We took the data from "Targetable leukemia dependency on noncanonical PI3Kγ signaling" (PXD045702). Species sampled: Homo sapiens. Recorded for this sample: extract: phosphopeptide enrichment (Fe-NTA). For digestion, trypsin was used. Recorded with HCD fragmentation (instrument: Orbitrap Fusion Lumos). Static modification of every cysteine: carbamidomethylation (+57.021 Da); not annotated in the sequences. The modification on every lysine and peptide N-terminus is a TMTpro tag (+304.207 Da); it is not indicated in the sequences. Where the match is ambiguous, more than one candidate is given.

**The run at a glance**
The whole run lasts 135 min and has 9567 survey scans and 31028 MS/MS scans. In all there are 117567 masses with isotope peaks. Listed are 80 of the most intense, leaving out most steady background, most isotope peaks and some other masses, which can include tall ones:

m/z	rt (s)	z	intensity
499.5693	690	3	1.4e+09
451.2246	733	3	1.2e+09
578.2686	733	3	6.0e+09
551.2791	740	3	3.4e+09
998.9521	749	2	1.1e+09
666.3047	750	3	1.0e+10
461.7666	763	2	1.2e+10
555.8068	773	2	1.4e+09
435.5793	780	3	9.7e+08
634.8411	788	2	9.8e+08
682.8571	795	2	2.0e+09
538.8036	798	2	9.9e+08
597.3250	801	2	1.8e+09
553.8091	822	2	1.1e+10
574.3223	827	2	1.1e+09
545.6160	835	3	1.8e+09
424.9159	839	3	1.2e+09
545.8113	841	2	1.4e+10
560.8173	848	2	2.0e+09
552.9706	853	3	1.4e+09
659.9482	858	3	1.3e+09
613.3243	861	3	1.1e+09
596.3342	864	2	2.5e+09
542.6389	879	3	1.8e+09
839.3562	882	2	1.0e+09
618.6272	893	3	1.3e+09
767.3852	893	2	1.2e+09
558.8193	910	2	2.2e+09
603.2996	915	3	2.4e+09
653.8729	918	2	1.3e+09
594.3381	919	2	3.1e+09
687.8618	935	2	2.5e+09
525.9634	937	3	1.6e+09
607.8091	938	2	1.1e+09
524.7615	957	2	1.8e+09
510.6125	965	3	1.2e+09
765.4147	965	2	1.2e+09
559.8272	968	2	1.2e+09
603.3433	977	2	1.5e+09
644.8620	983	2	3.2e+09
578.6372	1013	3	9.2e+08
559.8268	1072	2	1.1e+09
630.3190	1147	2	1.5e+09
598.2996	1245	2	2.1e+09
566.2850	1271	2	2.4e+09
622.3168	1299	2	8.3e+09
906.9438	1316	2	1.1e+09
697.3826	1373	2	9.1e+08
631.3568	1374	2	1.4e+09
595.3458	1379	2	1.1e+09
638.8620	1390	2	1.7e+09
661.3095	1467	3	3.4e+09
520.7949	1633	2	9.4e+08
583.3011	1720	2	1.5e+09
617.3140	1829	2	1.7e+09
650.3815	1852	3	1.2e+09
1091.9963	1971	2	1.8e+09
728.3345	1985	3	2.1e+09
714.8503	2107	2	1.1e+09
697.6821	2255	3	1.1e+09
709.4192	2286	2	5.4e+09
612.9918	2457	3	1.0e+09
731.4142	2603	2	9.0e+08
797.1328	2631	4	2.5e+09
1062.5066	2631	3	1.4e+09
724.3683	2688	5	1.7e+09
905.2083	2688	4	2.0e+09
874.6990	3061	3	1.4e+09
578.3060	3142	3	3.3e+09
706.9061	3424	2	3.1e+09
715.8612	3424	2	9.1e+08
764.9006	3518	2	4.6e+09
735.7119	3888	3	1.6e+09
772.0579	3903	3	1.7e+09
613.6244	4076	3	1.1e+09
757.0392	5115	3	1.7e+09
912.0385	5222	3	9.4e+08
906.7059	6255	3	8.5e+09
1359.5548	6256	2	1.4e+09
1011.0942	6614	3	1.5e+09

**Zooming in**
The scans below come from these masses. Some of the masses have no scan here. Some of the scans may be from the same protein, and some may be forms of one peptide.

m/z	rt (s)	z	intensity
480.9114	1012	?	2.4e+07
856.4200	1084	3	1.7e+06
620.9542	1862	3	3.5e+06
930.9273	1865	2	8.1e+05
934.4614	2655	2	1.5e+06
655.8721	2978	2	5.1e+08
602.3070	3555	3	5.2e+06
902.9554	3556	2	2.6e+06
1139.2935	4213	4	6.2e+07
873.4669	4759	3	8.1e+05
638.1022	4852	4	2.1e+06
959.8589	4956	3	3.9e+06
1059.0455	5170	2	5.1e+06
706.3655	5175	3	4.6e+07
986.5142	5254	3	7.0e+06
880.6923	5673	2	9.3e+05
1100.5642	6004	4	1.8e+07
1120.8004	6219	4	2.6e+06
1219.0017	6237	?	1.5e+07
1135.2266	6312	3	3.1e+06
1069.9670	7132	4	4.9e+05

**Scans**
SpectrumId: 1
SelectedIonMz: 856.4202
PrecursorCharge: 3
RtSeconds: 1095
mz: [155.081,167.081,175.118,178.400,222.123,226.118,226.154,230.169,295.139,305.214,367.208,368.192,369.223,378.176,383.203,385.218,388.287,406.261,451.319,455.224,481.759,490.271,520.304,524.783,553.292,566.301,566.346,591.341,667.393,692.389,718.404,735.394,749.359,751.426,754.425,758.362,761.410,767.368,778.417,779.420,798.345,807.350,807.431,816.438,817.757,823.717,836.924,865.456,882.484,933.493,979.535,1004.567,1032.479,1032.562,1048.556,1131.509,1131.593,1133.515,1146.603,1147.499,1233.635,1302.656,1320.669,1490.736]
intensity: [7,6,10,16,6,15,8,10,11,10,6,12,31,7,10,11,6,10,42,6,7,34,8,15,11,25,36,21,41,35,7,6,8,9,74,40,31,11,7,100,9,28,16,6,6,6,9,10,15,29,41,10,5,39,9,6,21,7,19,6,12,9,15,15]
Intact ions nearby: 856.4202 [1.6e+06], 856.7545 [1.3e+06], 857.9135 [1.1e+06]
Assigned peaks: 451.319 (y1), 566.346 (y2), 667.393 (y3), 754.425 (y4), 882.484 (y5), 979.535 (y6), 490.271 (y6++), 406.261 (b1), 520.304 (b2), 591.341 (b3), 692.389 (b4), 779.420 (b5), 933.493 (b7), 1032.562 (b8), 1146.603 (b9), 1233.635 (b10), 1320.669 (b11), 865.456 (y5-NH3), 481.759 (y6-NH3++), 1048.556 (y7-H3PO4), 524.783 (y7-H3PO4++), 761.410 (b5-H2O), 1302.656 (b11-H2O), 1490.736 (b13-H3PO4), 751.426 (a5), 1004.567 (a8), 155.081 (int(PG)), 226.118 (int(PQ)), 368.192 (int(PGVN)), 455.224 (int(PGVNS)), 305.214 (tag ion)
Suggested sequence: TNATSPGVNSSTS(ph)PQSTDK (prob. 98%)
Protein: SLIT-ROBO Rho GTPase-activating protein 2 (SRGAP2, O75044)

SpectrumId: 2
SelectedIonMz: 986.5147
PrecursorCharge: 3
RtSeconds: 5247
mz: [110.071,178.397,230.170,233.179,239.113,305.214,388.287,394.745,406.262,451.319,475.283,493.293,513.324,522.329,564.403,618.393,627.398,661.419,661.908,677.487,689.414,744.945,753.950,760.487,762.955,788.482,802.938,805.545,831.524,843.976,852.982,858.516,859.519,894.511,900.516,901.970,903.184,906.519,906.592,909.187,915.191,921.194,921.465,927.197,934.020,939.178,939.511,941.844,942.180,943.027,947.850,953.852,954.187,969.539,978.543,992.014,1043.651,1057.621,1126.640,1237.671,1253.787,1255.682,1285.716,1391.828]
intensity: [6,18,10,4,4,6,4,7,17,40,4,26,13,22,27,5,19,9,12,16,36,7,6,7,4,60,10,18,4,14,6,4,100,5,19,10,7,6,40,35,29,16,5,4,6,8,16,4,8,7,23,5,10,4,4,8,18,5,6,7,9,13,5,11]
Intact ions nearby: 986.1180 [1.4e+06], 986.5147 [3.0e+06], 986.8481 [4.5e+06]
Assigned peaks: 451.319 (y1), 564.403 (y2), 677.487 (y3), 805.545 (y4), 906.592 (y5), 1043.651 (y6), 522.329 (y6++), 1253.787 (y8), 627.398 (y8++), 802.938 (y11++), 406.262 (b1), 493.293 (b2), 689.414 (b4), 788.482 (b5), 859.519 (b6), 1057.621 (b8), 513.324 (y6-H2O++), 618.393 (y8-H2O++), 661.908 (y9-H3PO4++), 753.950 (y11-H3PO4++), 901.970 (y13-H3PO4++), 475.283 (b2-H2O), 1126.640 (b9-H3PO4), 1255.682 (b10-H3PO4), 661.419 (a4), 760.487 (a5), 831.524 (a6), 953.852 (precursor-H3PO4+++), 239.113 (int(HT)), 110.071 (immonium H), 305.214 (tag ion), 954.187 (precursor-H3PO4+++ 13C)
Suggested sequence: TSPVVAPTS(ph)EPSS(ph)PLHTQLLK (prob. 95%)
Protein: SLIT-ROBO Rho GTPase-activating protein 2 (SRGAP2, O75044)

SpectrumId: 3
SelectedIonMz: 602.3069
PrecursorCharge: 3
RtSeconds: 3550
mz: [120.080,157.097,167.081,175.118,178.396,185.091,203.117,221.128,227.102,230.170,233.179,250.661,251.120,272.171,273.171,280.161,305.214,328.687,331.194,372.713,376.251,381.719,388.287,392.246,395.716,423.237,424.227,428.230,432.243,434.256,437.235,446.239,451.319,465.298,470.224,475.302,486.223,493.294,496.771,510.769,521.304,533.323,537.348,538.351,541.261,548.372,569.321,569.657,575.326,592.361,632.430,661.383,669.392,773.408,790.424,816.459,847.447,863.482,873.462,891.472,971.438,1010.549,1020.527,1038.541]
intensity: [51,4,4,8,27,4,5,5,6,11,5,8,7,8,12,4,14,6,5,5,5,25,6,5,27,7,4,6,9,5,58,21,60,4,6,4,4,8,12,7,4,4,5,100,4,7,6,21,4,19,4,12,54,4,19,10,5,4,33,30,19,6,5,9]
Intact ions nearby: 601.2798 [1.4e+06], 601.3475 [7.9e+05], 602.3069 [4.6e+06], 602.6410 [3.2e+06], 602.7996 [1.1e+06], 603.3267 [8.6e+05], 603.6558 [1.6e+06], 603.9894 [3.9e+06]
Assigned peaks: 451.319 (y1), 538.351 (y2), 669.392 (y3), 816.459 (y4), 392.246 (b1), 493.294 (b2), 592.361 (b3), 661.383 (b4-H3PO4), 790.424 (b5-H3PO4), 891.472 (b6-H3PO4), 971.438 (b6-H2O), 1038.541 (b7-H3PO4), 465.298 (a2), 120.080 (immonium F), 305.214 (tag ion)
Suggested sequence: STVS(ph)ETFMSK (prob. 99%)
Protein: SLIT-ROBO Rho GTPase-activating protein 2 (SRGAP2, O75044) (or a close relative)

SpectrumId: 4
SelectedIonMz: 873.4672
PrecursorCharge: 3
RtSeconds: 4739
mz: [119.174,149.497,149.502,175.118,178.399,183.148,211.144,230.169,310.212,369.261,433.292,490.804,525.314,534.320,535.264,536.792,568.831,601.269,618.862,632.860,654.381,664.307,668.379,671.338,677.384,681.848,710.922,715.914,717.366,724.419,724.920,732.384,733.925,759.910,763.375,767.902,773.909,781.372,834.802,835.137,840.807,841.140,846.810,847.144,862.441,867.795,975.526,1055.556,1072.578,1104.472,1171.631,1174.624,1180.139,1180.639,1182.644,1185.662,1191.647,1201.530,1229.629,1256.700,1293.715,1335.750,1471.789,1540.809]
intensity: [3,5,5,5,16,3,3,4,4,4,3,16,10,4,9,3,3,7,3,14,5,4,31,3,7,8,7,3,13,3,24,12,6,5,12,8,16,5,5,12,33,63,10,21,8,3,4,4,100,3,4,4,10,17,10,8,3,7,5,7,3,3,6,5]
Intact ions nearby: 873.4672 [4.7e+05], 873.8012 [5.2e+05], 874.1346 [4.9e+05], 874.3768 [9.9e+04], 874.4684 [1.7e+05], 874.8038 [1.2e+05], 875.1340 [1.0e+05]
Assigned peaks: 175.118 (y1), 535.264 (y4), 664.307 (y5), 763.375 (y6), 862.441 (y7), 975.526 (y8), 1072.578 (y9), 536.792 (y9++), 1185.662 (y10), 1256.700 (y11), 1471.789 (y13), 369.261 (b1++), 433.292 (b2++), 490.804 (b3++), 681.848 (b6++), 717.366 (b7++), 773.909 (b8++), 1055.556 (y9-NH3), 1540.809 (y14-H3PO4), 525.314 (b4-H3PO4++), 568.831 (b5-H3PO4++), 632.860 (b6-H3PO4++), 1335.750 (b7-H3PO4), 668.379 (b7-H3PO4++), 724.920 (b8-H3PO4++), 840.807 (precursor-H3PO4+++), 867.795 (precursor-NH3+++), 183.148 (int(IP-CO)), 211.144 (int(IP)), 310.212 (int(PLV)), 841.140 (precursor-H3PO4+++ 13C)
Suggested sequence: KQDS(ph)SQAIPLVVESCIR (prob. 90%); alternatively KQDSS(ph)QAIPLVVESCIR (prob. 5%)
The doubt is over which residue is modified.
Protein: SLIT-ROBO Rho GTPase-activating protein 2 (SRGAP2, O75044)

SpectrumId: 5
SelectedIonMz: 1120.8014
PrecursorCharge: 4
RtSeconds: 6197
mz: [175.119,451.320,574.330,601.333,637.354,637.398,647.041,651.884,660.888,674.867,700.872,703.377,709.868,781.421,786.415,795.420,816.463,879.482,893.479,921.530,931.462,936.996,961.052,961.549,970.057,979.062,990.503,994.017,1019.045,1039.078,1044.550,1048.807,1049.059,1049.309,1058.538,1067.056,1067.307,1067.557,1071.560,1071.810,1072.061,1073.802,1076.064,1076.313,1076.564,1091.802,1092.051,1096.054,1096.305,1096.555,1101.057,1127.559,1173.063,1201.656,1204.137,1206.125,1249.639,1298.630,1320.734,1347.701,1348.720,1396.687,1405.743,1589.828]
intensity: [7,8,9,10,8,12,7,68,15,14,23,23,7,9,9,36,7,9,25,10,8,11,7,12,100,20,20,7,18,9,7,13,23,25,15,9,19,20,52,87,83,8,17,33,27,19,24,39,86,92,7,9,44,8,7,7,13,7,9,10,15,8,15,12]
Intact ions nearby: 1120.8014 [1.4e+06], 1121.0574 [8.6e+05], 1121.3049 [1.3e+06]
Assigned peaks: 175.119 (y1), 574.330 (y5), 700.872 (y12++), 1019.045 (y18++), 1201.656 (b9), 601.333 (b9++), 1348.720 (b10), 674.867 (b10++), 1405.743 (b11), 703.377 (b11++), 1589.828 (b13), 795.420 (b13++), 893.479 (b15++), 936.996 (b16++), 994.017 (b18++), 1058.538 (b19++), 651.884 (y12-H3PO4++), 816.463 (y15-H3PO4++), 921.530 (y17-H3PO4++), 970.057 (y18-H3PO4++), 1298.630 (y24-H3PO4++), 1396.687 (y26-H3PO4++), 786.415 (b13-H2O++), 1173.063 (b21-H3PO4++), 1320.734 (a10), 1096.054 (precursor-H3PO4++++), 637.354 (int(PPLTVE)), 1096.305 (precursor-H3PO4++++ 13C), 1096.555 (precursor-H3PO4++++ 13C2)
Suggested sequence: RGPLSQNGSFGPSPVSGGECS(ph)PPLTVEPPVRPLS(ph)ATLNR at M+1 (prob. 85%); alternatively something else (prob. 15%)
Protein: Transport and Golgi organization protein 1 homolog (MIA3, Q5JRA6)

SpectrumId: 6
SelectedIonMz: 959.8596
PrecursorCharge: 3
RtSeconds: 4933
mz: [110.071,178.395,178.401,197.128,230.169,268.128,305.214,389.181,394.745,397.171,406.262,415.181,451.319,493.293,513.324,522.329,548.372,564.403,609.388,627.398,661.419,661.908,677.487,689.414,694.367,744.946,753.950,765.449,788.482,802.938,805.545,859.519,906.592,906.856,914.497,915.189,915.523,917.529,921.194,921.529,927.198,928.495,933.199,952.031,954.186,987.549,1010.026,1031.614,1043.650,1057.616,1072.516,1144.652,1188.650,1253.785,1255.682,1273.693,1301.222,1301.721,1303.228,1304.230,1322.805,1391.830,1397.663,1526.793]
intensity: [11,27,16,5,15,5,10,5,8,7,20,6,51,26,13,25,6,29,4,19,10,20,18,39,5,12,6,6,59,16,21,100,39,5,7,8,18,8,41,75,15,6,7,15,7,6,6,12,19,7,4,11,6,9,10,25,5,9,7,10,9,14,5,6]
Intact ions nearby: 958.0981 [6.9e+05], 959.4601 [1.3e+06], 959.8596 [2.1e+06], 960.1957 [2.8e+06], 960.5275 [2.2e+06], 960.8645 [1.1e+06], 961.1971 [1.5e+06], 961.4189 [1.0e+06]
Relative to scan 2, the neutral mass is about 79.97 Da lighter. Shared peaks include that scan's y3, y4, y5, y6, y6++, y8, y8++ and y11++.
Assigned peaks: 451.319 (y1), 564.403 (y2), 677.487 (y3), 805.545 (y4), 906.592 (y5), 1043.650 (y6), 522.329 (y6++), 1253.785 (y8), 627.398 (y8++), 802.938 (y11++), 1010.026 (y15++), 406.262 (b1), 493.293 (b2), 689.414 (b4), 788.482 (b5), 859.519 (b6), 1057.616 (b8), 1144.652 (b9), 1273.693 (b10), 513.324 (y6-H2O++), 1322.805 (y9-H3PO4), 661.908 (y9-H3PO4++), 753.950 (y11-H3PO4++), 1255.682 (b10-H2O), 1526.793 (b13-H3PO4), 661.419 (a4), 927.198 (precursor-H3PO4+++), 954.186 (precursor-NH3+++), 197.128 (int(PV)), 415.181 (int(PTSE)), 110.071 (immonium H), 305.214 (tag ion)
Suggested sequence: TSPVVAPTSEPSS(ph)PLHTQLLK (prob. 98%)
Protein: SLIT-ROBO Rho GTPase-activating protein 2 (SRGAP2, O75044)

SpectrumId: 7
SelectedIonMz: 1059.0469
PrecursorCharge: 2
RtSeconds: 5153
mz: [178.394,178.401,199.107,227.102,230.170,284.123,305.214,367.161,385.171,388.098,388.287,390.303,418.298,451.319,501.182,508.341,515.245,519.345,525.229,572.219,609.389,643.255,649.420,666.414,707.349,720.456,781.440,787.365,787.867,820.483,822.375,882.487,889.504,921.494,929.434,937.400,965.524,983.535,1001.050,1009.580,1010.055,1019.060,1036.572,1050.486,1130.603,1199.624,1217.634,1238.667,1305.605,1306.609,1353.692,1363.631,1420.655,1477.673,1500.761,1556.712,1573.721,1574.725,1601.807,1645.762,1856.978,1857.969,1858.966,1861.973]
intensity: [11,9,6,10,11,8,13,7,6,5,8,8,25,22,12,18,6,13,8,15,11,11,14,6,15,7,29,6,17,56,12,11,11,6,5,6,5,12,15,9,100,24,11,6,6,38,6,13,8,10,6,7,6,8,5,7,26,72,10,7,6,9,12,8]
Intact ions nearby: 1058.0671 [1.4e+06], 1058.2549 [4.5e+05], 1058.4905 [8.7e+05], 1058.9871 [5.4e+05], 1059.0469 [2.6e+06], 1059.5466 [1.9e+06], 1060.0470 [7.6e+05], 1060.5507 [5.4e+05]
Assigned peaks: 451.319 (y1), 508.341 (y2), 609.389 (y3), 820.483 (y5), 418.298 (b1), 519.345 (b2), 666.414 (b3), 781.440 (b4), 882.487 (b5), 983.535 (b6), 1130.603 (b7), 889.504 (y6-H3PO4), 1036.572 (y7-H3PO4), 1238.667 (y9-H3PO4), 1353.692 (y10-H3PO4), 1500.761 (y11-H3PO4), 1601.807 (y12-H3PO4), 965.524 (b6-H2O), 1199.624 (b8-H3PO4), 390.303 (a1), 1010.055 (precursor-H3PO4++), 305.214 (tag ion)
Suggested sequence: LTFDTTFS(ph)PNTGK (prob. 99%)
Protein: Non-selective voltage-gated ion channel VDAC2 (VDAC2, P45880)

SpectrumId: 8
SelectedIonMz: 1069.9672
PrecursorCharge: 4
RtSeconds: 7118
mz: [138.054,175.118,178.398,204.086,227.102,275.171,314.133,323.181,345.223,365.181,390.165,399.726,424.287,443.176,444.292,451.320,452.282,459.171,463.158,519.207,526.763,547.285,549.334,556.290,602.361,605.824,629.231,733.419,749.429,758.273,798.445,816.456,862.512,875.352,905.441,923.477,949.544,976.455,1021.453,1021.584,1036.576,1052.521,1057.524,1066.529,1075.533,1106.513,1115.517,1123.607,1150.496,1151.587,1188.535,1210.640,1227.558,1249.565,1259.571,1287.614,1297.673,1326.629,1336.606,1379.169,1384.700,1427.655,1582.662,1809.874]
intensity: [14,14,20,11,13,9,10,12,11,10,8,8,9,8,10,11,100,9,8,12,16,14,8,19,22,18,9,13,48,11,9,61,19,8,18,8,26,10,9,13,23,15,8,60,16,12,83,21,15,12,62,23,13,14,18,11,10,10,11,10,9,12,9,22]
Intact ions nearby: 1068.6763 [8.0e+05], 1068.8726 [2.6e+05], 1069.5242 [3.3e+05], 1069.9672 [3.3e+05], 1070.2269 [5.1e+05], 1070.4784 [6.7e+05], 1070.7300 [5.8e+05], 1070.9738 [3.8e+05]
Assigned peaks: 175.118 (y1), 976.455 (y8), 1188.535 (y10), 1259.571 (y11), 1582.662 (y13), 1021.453 (b6), 1150.496 (b7), 1249.565 (b8), 923.477 (b6-H3PO4), 1052.521 (b7-H3PO4), 1151.587 (b8-H3PO4)
Suggested sequence: SYLS(ph)GEEVEDDLDLVGAPEYECYAPDTEELEAER (prob. 45%); alternatively S(ph)YLSGEEVEDDLDLVGAPEYECYAPDTEELEAER (prob. 15%); alternatively something else (prob. 40%)
The doubt is over which residue is modified.
Protein: Putative ribosome-binding factor A, mitochondrial (RBFA, Q8N0V3), if the peptide is right

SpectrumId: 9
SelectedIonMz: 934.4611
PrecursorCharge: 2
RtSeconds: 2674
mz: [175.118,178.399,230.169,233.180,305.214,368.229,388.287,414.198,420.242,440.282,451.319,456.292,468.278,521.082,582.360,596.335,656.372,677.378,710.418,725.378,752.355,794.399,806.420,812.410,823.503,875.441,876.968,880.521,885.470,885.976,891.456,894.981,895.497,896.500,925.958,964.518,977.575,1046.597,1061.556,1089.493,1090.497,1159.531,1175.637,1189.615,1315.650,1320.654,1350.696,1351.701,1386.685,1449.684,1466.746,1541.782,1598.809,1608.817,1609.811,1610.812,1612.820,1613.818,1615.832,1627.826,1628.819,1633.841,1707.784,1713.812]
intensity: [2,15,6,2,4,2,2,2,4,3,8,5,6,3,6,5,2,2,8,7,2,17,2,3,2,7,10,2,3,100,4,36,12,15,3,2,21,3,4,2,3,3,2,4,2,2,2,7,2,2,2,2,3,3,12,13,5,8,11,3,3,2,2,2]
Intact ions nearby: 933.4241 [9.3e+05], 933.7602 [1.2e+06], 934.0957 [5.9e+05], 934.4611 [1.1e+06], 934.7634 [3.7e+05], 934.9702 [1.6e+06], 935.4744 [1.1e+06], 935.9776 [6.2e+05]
Assigned peaks: 175.118 (y1), 456.292 (y4), 656.372 (y6), 895.497 (y9), 420.242 (b1), 677.378 (b4), 806.420 (b5), 368.229 (y3-NH3), 964.518 (y10-H3PO4), 1350.696 (y14-H3PO4), 875.441 (b6-H3PO4), 885.470 (precursor-H3PO4++), 305.214 (tag ion)
Suggested sequence: DSGLES(ph)PAAAEAPLR (prob. 90%)
Protein: Ubiquitin carboxyl-terminal hydrolase MINDY-2 (MINDY2, Q8NBR6)

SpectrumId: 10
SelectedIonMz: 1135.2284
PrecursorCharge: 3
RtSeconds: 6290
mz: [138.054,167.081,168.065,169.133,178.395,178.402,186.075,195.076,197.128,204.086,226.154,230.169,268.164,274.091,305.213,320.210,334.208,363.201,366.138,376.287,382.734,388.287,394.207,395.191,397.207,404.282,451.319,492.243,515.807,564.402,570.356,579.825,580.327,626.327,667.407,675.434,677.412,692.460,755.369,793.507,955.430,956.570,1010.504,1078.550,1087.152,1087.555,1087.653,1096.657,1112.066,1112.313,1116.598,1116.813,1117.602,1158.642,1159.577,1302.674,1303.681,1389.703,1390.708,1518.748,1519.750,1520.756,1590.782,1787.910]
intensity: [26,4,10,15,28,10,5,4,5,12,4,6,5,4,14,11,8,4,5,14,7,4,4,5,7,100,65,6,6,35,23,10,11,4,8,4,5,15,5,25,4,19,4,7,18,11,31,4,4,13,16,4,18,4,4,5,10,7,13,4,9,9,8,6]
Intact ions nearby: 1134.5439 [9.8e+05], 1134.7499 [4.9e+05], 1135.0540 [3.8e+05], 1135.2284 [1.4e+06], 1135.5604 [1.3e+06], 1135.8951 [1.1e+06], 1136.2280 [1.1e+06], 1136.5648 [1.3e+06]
Assigned peaks: 451.319 (y1), 564.402 (y2), 692.460 (y3), 793.507 (y4), 956.570 (y5), 1116.598 (y6), 1302.674 (y7), 1389.703 (y8), 1518.748 (y9), 404.282 (b1), 675.434 (y3-NH3), 570.356 (b3-H3PO4), 667.407 (b4-H3PO4), 1158.642 (b9-H3PO4), 1520.756 (b13-H3PO4), 1787.910 (b16-H3PO4), 376.287 (a1), 169.133 (int(PV-CO)), 197.128 (int(PV)), 268.164 (int(PVA)), 363.201 (int(PPPA)), 395.191 (int(PPAE)), 397.207 (int(PVAE)), 492.243 (int(PPPAE)), 305.213 (tag ion), 1117.602 (y6 13C)
Suggested sequence: VPS(ph)PPPPAEMSSGPVAESWCYTQIK (prob. 99%)
Protein: Speckle-type POZ protein (SPOP, O43791)

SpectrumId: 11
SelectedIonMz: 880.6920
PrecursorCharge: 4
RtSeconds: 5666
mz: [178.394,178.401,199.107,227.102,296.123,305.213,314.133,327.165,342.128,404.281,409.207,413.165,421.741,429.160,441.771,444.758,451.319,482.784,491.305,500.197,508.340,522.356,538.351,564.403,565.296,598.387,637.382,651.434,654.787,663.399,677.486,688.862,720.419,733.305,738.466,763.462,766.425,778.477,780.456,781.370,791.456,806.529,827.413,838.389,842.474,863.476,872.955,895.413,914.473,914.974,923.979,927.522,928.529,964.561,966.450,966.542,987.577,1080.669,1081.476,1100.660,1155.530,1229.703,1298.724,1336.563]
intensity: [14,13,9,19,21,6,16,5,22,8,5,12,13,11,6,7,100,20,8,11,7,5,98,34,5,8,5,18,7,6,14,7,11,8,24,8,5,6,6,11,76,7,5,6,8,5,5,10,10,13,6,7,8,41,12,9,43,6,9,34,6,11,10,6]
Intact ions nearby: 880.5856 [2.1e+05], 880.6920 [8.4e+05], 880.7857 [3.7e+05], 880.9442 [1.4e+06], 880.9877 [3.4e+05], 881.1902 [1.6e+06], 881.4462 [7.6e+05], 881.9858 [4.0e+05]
Assigned peaks: 451.319 (y1), 538.351 (y2), 651.434 (y3), 738.466 (y4), 964.561 (y6), 482.784 (y6++), 688.862 (y10++), 663.399 (b4), 720.419 (b5), 791.456 (b6), 987.577 (b8), 1100.660 (b9), 1229.703 (b10), 1298.724 (b11-H3PO4), 763.462 (a6), 199.107 (int(PE-CO)), 227.102 (int(PE)), 296.123 (int(SPE-H2O)), 314.133 (int(SPE)), 327.165 (int(TGAP)), 342.128 (int(PED)), 413.165 (int(PEDA)), 429.160 (int(SPED)), 305.213 (tag ion)
Suggested sequence: SLGTGAPVIES(ph)PYGETISPEDAPESISK (prob. 75%); alternatively SLGTGAPVIESPYGETIS(ph)PEDAPESISK (prob. 10%); alternatively something else (prob. 15%)
The doubt is over which residue is modified.
Protein: Cleavage stimulation factor subunit 2 (CSTF2, P33240)

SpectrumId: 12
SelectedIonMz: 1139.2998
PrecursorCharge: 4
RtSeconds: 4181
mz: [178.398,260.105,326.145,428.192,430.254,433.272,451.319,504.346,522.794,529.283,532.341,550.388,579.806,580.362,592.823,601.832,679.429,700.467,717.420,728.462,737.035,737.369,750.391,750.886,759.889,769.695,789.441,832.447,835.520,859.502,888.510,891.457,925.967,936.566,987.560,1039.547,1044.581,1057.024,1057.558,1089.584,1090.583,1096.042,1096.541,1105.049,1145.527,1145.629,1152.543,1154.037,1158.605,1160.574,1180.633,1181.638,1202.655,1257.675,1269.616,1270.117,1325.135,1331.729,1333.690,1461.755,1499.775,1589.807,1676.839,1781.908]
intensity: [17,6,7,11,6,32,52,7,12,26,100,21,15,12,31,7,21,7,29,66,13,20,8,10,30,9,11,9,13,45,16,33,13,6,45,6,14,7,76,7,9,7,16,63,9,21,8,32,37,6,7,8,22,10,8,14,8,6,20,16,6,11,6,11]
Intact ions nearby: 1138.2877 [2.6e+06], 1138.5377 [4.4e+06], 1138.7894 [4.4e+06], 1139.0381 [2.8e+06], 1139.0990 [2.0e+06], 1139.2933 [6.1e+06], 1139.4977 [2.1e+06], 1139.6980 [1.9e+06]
Assigned peaks: 451.319 (y1), 580.362 (y2), 717.420 (y3), 832.447 (y4), 1057.558 (y6), 529.283 (y6++), 1158.605 (y7), 579.806 (y7++), 1257.675 (y8), 1499.775 (y10), 750.391 (y10++), 1781.908 (y13), 891.457 (y13++), 1154.037 (y18++), 769.695 (y18+++), 433.272 (b1), 532.341 (b2), 728.462 (b4), 859.502 (b5), 987.560 (b6), 1044.581 (b7), 1145.629 (b8), 1202.655 (b9), 1333.690 (b10), 1461.755 (b11), 1589.807 (b13), 1676.839 (b14), 1039.547 (y6-H2O), 925.967 (y14-H3PO4++), 1105.049 (y18-H3PO4++), 1145.527 (y18-NH3++), 1269.616 (y22-H3PO4++), 504.346 (a2), 700.467 (a4), 260.105 (int(MQ)), 1270.117 (y22-H3PO4++ 13C)
Suggested sequence: QVPVMQGTGMQGASIQGGSQPGGFS(ph)PGQNQVTPQDHEK at M+1 (prob. 99%)
Protein: Cleavage stimulation factor subunit 2 (CSTF2, P33240)

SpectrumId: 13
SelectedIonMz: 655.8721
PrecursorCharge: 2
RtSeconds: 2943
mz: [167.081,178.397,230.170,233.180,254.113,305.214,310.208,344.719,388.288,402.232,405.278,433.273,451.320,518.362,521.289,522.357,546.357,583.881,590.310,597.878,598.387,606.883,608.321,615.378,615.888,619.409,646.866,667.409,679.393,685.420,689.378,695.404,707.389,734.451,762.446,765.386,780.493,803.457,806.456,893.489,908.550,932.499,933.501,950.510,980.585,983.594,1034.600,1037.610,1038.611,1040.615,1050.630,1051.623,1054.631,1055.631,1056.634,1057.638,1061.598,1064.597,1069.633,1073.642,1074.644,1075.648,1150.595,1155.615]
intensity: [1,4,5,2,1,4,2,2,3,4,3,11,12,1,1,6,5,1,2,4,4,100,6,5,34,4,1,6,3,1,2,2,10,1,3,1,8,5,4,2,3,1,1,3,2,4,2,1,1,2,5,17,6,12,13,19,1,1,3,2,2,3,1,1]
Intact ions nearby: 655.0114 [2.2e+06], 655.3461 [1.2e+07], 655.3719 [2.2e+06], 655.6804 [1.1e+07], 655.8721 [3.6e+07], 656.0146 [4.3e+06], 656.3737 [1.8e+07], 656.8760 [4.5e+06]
Assigned peaks: no ion series assigned
Suggested sequence: not identified

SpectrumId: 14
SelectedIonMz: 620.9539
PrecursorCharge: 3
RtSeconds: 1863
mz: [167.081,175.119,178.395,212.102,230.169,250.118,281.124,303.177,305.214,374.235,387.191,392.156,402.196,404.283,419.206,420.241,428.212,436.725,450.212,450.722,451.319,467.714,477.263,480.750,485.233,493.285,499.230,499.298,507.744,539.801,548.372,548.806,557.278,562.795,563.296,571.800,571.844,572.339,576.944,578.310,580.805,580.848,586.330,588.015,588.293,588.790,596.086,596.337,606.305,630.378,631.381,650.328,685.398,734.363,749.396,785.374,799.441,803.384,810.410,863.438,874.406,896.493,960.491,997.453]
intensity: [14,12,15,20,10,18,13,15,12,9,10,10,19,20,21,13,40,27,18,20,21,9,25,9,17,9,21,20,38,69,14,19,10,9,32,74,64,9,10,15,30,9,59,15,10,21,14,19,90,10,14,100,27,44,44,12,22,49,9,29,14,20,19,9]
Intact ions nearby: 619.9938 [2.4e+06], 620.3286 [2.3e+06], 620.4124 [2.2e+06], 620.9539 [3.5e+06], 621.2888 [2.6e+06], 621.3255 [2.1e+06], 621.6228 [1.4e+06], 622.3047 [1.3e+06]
Assigned peaks: 175.119 (y1), 303.177 (y2), 450.212 (y3), 563.296 (y4), 650.328 (y5), 749.396 (y6), 863.438 (y7), 960.491 (y8), 480.750 (y8++), 420.241 (b1), 477.263 (b2), 606.305 (b3), 734.363 (b4), 499.298 (y4-CH4SO), 586.330 (y5-CH4SO), 685.398 (y6-CH4SO), 799.441 (y7-CH4SO), 896.493 (y8-CH4SO), 803.384 (b5-H3PO4), 578.310 (a3), 588.293 (precursor-H3PO4+++), 305.214 (tag ion)
Suggested sequence: DGEQS(ph)PNVSLM(ox)QR (prob. 99%)
Protein: DDB1- and CUL4-associated factor 6 (DCAF6, Q58WW2)

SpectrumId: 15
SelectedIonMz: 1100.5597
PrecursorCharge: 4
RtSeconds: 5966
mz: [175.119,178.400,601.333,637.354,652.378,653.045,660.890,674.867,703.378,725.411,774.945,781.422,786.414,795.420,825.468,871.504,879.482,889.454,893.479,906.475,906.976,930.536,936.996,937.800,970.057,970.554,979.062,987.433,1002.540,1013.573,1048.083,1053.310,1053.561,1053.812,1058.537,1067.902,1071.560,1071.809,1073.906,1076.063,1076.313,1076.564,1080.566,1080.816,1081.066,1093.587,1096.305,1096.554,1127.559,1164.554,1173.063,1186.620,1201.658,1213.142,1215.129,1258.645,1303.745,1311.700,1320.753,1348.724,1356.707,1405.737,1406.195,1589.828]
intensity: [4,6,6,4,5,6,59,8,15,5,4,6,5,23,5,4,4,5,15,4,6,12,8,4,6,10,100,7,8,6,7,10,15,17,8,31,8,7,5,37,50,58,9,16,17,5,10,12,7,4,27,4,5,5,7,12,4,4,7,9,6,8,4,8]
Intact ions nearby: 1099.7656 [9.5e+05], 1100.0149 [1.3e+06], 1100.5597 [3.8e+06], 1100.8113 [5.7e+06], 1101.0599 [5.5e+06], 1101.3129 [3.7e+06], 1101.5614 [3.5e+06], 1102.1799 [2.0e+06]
Assigned peaks: 175.119 (y1), 871.504 (y8), 660.890 (y12++), 725.411 (y13++), 774.945 (y14++), 825.468 (y15++), 930.536 (y17++), 979.062 (y18++), 653.045 (y18+++), 1201.658 (b9), 601.333 (b9++), 1348.724 (b10), 674.867 (b10++), 1405.737 (b11), 703.378 (b11++), 1589.828 (b13), 795.420 (b13++), 893.479 (b15++), 936.996 (b16++), 1058.537 (b19++), 1303.745 (y12-NH3), 652.378 (y12-NH3++), 970.057 (y18-H2O++), 970.554 (y18-NH3++), 1013.573 (y19-H3PO4++), 1053.561 (y19-H2O++), 1093.587 (y20-H3PO4++), 1186.620 (y22-H3PO4++), 1215.129 (y23-H3PO4++), 1258.645 (y24-H3PO4++), 1356.707 (y26-H3PO4++), 786.414 (b13-H2O++), 1173.063 (b21-H3PO4++), 1076.063 (precursor-H3PO4++++), 1096.305 (precursor-NH3++++), 637.354 (int(PPLTVE)), 1076.313 (precursor-H3PO4++++ 13C), 1076.564 (precursor-H3PO4++++ 13C2), 1096.554 (precursor-NH3++++ 13C)
Suggested sequence: RGPLSQNGSFGPSPVSGGECS(ph)PPLTVEPPVRPLSATLNR (prob. 90%)
Protein: Transport and Golgi organization protein 1 homolog (MIA3, Q5JRA6)

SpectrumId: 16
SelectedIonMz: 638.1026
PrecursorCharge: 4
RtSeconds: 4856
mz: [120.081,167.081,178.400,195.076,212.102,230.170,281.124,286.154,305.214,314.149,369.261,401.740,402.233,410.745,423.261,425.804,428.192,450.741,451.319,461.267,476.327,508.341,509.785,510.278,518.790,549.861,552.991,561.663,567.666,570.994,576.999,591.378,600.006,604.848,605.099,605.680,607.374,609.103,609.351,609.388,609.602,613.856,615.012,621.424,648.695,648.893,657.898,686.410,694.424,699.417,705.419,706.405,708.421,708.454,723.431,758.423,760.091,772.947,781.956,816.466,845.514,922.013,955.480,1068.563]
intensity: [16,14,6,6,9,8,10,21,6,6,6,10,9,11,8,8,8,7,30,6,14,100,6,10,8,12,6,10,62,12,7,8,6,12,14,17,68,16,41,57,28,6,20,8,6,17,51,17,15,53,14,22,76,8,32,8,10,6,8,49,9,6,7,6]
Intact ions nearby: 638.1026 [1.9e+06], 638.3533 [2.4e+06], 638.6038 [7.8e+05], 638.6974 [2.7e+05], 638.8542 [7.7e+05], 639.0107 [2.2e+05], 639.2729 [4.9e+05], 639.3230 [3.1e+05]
Relative to scan 7, the neutral mass is about 432.30 Da heavier. The peaks in common include that scan's y1, y2 and y3.
Assigned peaks: 451.319 (y1), 508.341 (y2), 609.388 (y3), 723.431 (y4), 410.745 (y5++), 369.261 (b1++), 425.804 (b2++), 476.327 (b3++), 549.861 (b4++), 607.374 (b5++), 657.898 (b6++), 708.421 (b7++), 781.956 (b8++), 591.378 (y3-H2O), 705.419 (y4-H2O), 706.405 (y4-NH3), 401.740 (y5-H2O++), 402.233 (y5-NH3++), 518.790 (y7-H3PO4++), 648.893 (b6-H2O++), 699.417 (b7-H2O++), 772.947 (b8-H2O++), 816.466 (b9-H3PO4++), 922.013 (b11-H3PO4++), 212.102 (int(PN)), 120.081 (immonium F), 305.214 (tag ion)
Suggested sequence: KLTFDTTFS(ph)PNTGK (prob. 95%)
Protein: Non-selective voltage-gated ion channel VDAC2 (VDAC2, P45880)

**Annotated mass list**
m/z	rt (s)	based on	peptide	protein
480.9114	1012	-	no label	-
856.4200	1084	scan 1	TNATSPGVNSSTS(ph)PQSTDK	SRGAP2
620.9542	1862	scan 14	DGEQS(ph)PNVSLM(ox)QR	DCAF6
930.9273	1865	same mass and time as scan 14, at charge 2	DGEQS(ph)PNVSLM(ox)QR	DCAF6
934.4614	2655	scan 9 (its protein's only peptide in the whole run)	DSGLES(ph)PAAAEAPLR	MINDY2 (rests on one peptide)
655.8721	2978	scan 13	no label	-
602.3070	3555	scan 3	STVS(ph)ETFMSK	SRGAP2 (or a close relative)
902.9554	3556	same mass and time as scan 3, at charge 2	STVS(ph)ETFMSK	SRGAP2 (or a close relative)
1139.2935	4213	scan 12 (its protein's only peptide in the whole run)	QVPVMQGTGMQGASIQGGSQPGGFS(ph)PGQNQVTPQDHEK at M+1	CSTF2 (rests on one peptide)
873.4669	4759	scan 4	KQDS(ph)SQAIPLVVESCIR (site uncertain)	SRGAP2
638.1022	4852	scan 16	KLTFDTTFS(ph)PNTGK	VDAC2
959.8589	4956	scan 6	TSPVVAPTSEPSS(ph)PLHTQLLK	SRGAP2
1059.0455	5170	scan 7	LTFDTTFS(ph)PNTGK	VDAC2
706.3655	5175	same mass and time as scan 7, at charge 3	LTFDTTFS(ph)PNTGK	VDAC2
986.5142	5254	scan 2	TSPVVAPTS(ph)EPSS(ph)PLHTQLLK	SRGAP2
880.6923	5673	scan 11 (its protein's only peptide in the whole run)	SLGTGAPVIES(ph)PYGETISPEDAPESISK (site uncertain)	CSTF2 (rests on one peptide)
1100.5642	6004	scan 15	RGPLSQNGSFGPSPVSGGECS(ph)PPLTVEPPVRPLSATLNR	MIA3
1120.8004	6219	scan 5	RGPLSQNGSFGPSPVSGGECS(ph)PPLTVEPPVRPLS(ph)ATLNR at M+1	MIA3
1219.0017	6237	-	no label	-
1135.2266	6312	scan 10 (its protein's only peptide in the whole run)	VPS(ph)PPPPAEMSSGPVAESWCYTQIK	SPOP (rests on one peptide)
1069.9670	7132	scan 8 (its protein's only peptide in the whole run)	SYLS(ph)GEEVEDDLDLVGAPEYECYAPDTEELEAER (only a guess)	RBFA, if the peptide is right (rests on one peptide)

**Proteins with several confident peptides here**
- Scans 1, 2, 3, 4 and 6: 4 peptides of SLIT-ROBO Rho GTPase-activating protein 2 (SRGAP2, O75044). These scans cover residues 424-433, 497-513, 982-1002 and 1049-1067 of its 1071 residues. 1 of the peptides could also come from a close relative.
- Scans 7 and 16: 2 peptides of Non-selective voltage-gated ion channel VDAC2 (VDAC2, P45880). These scans cover residues 107-120 of its 294 residues.
- Scans 11 and 12: 2 peptides of Cleavage stimulation factor subunit 2 (CSTF2, P33240). These scans cover residues 103-130 and 500-537 of its 577 residues.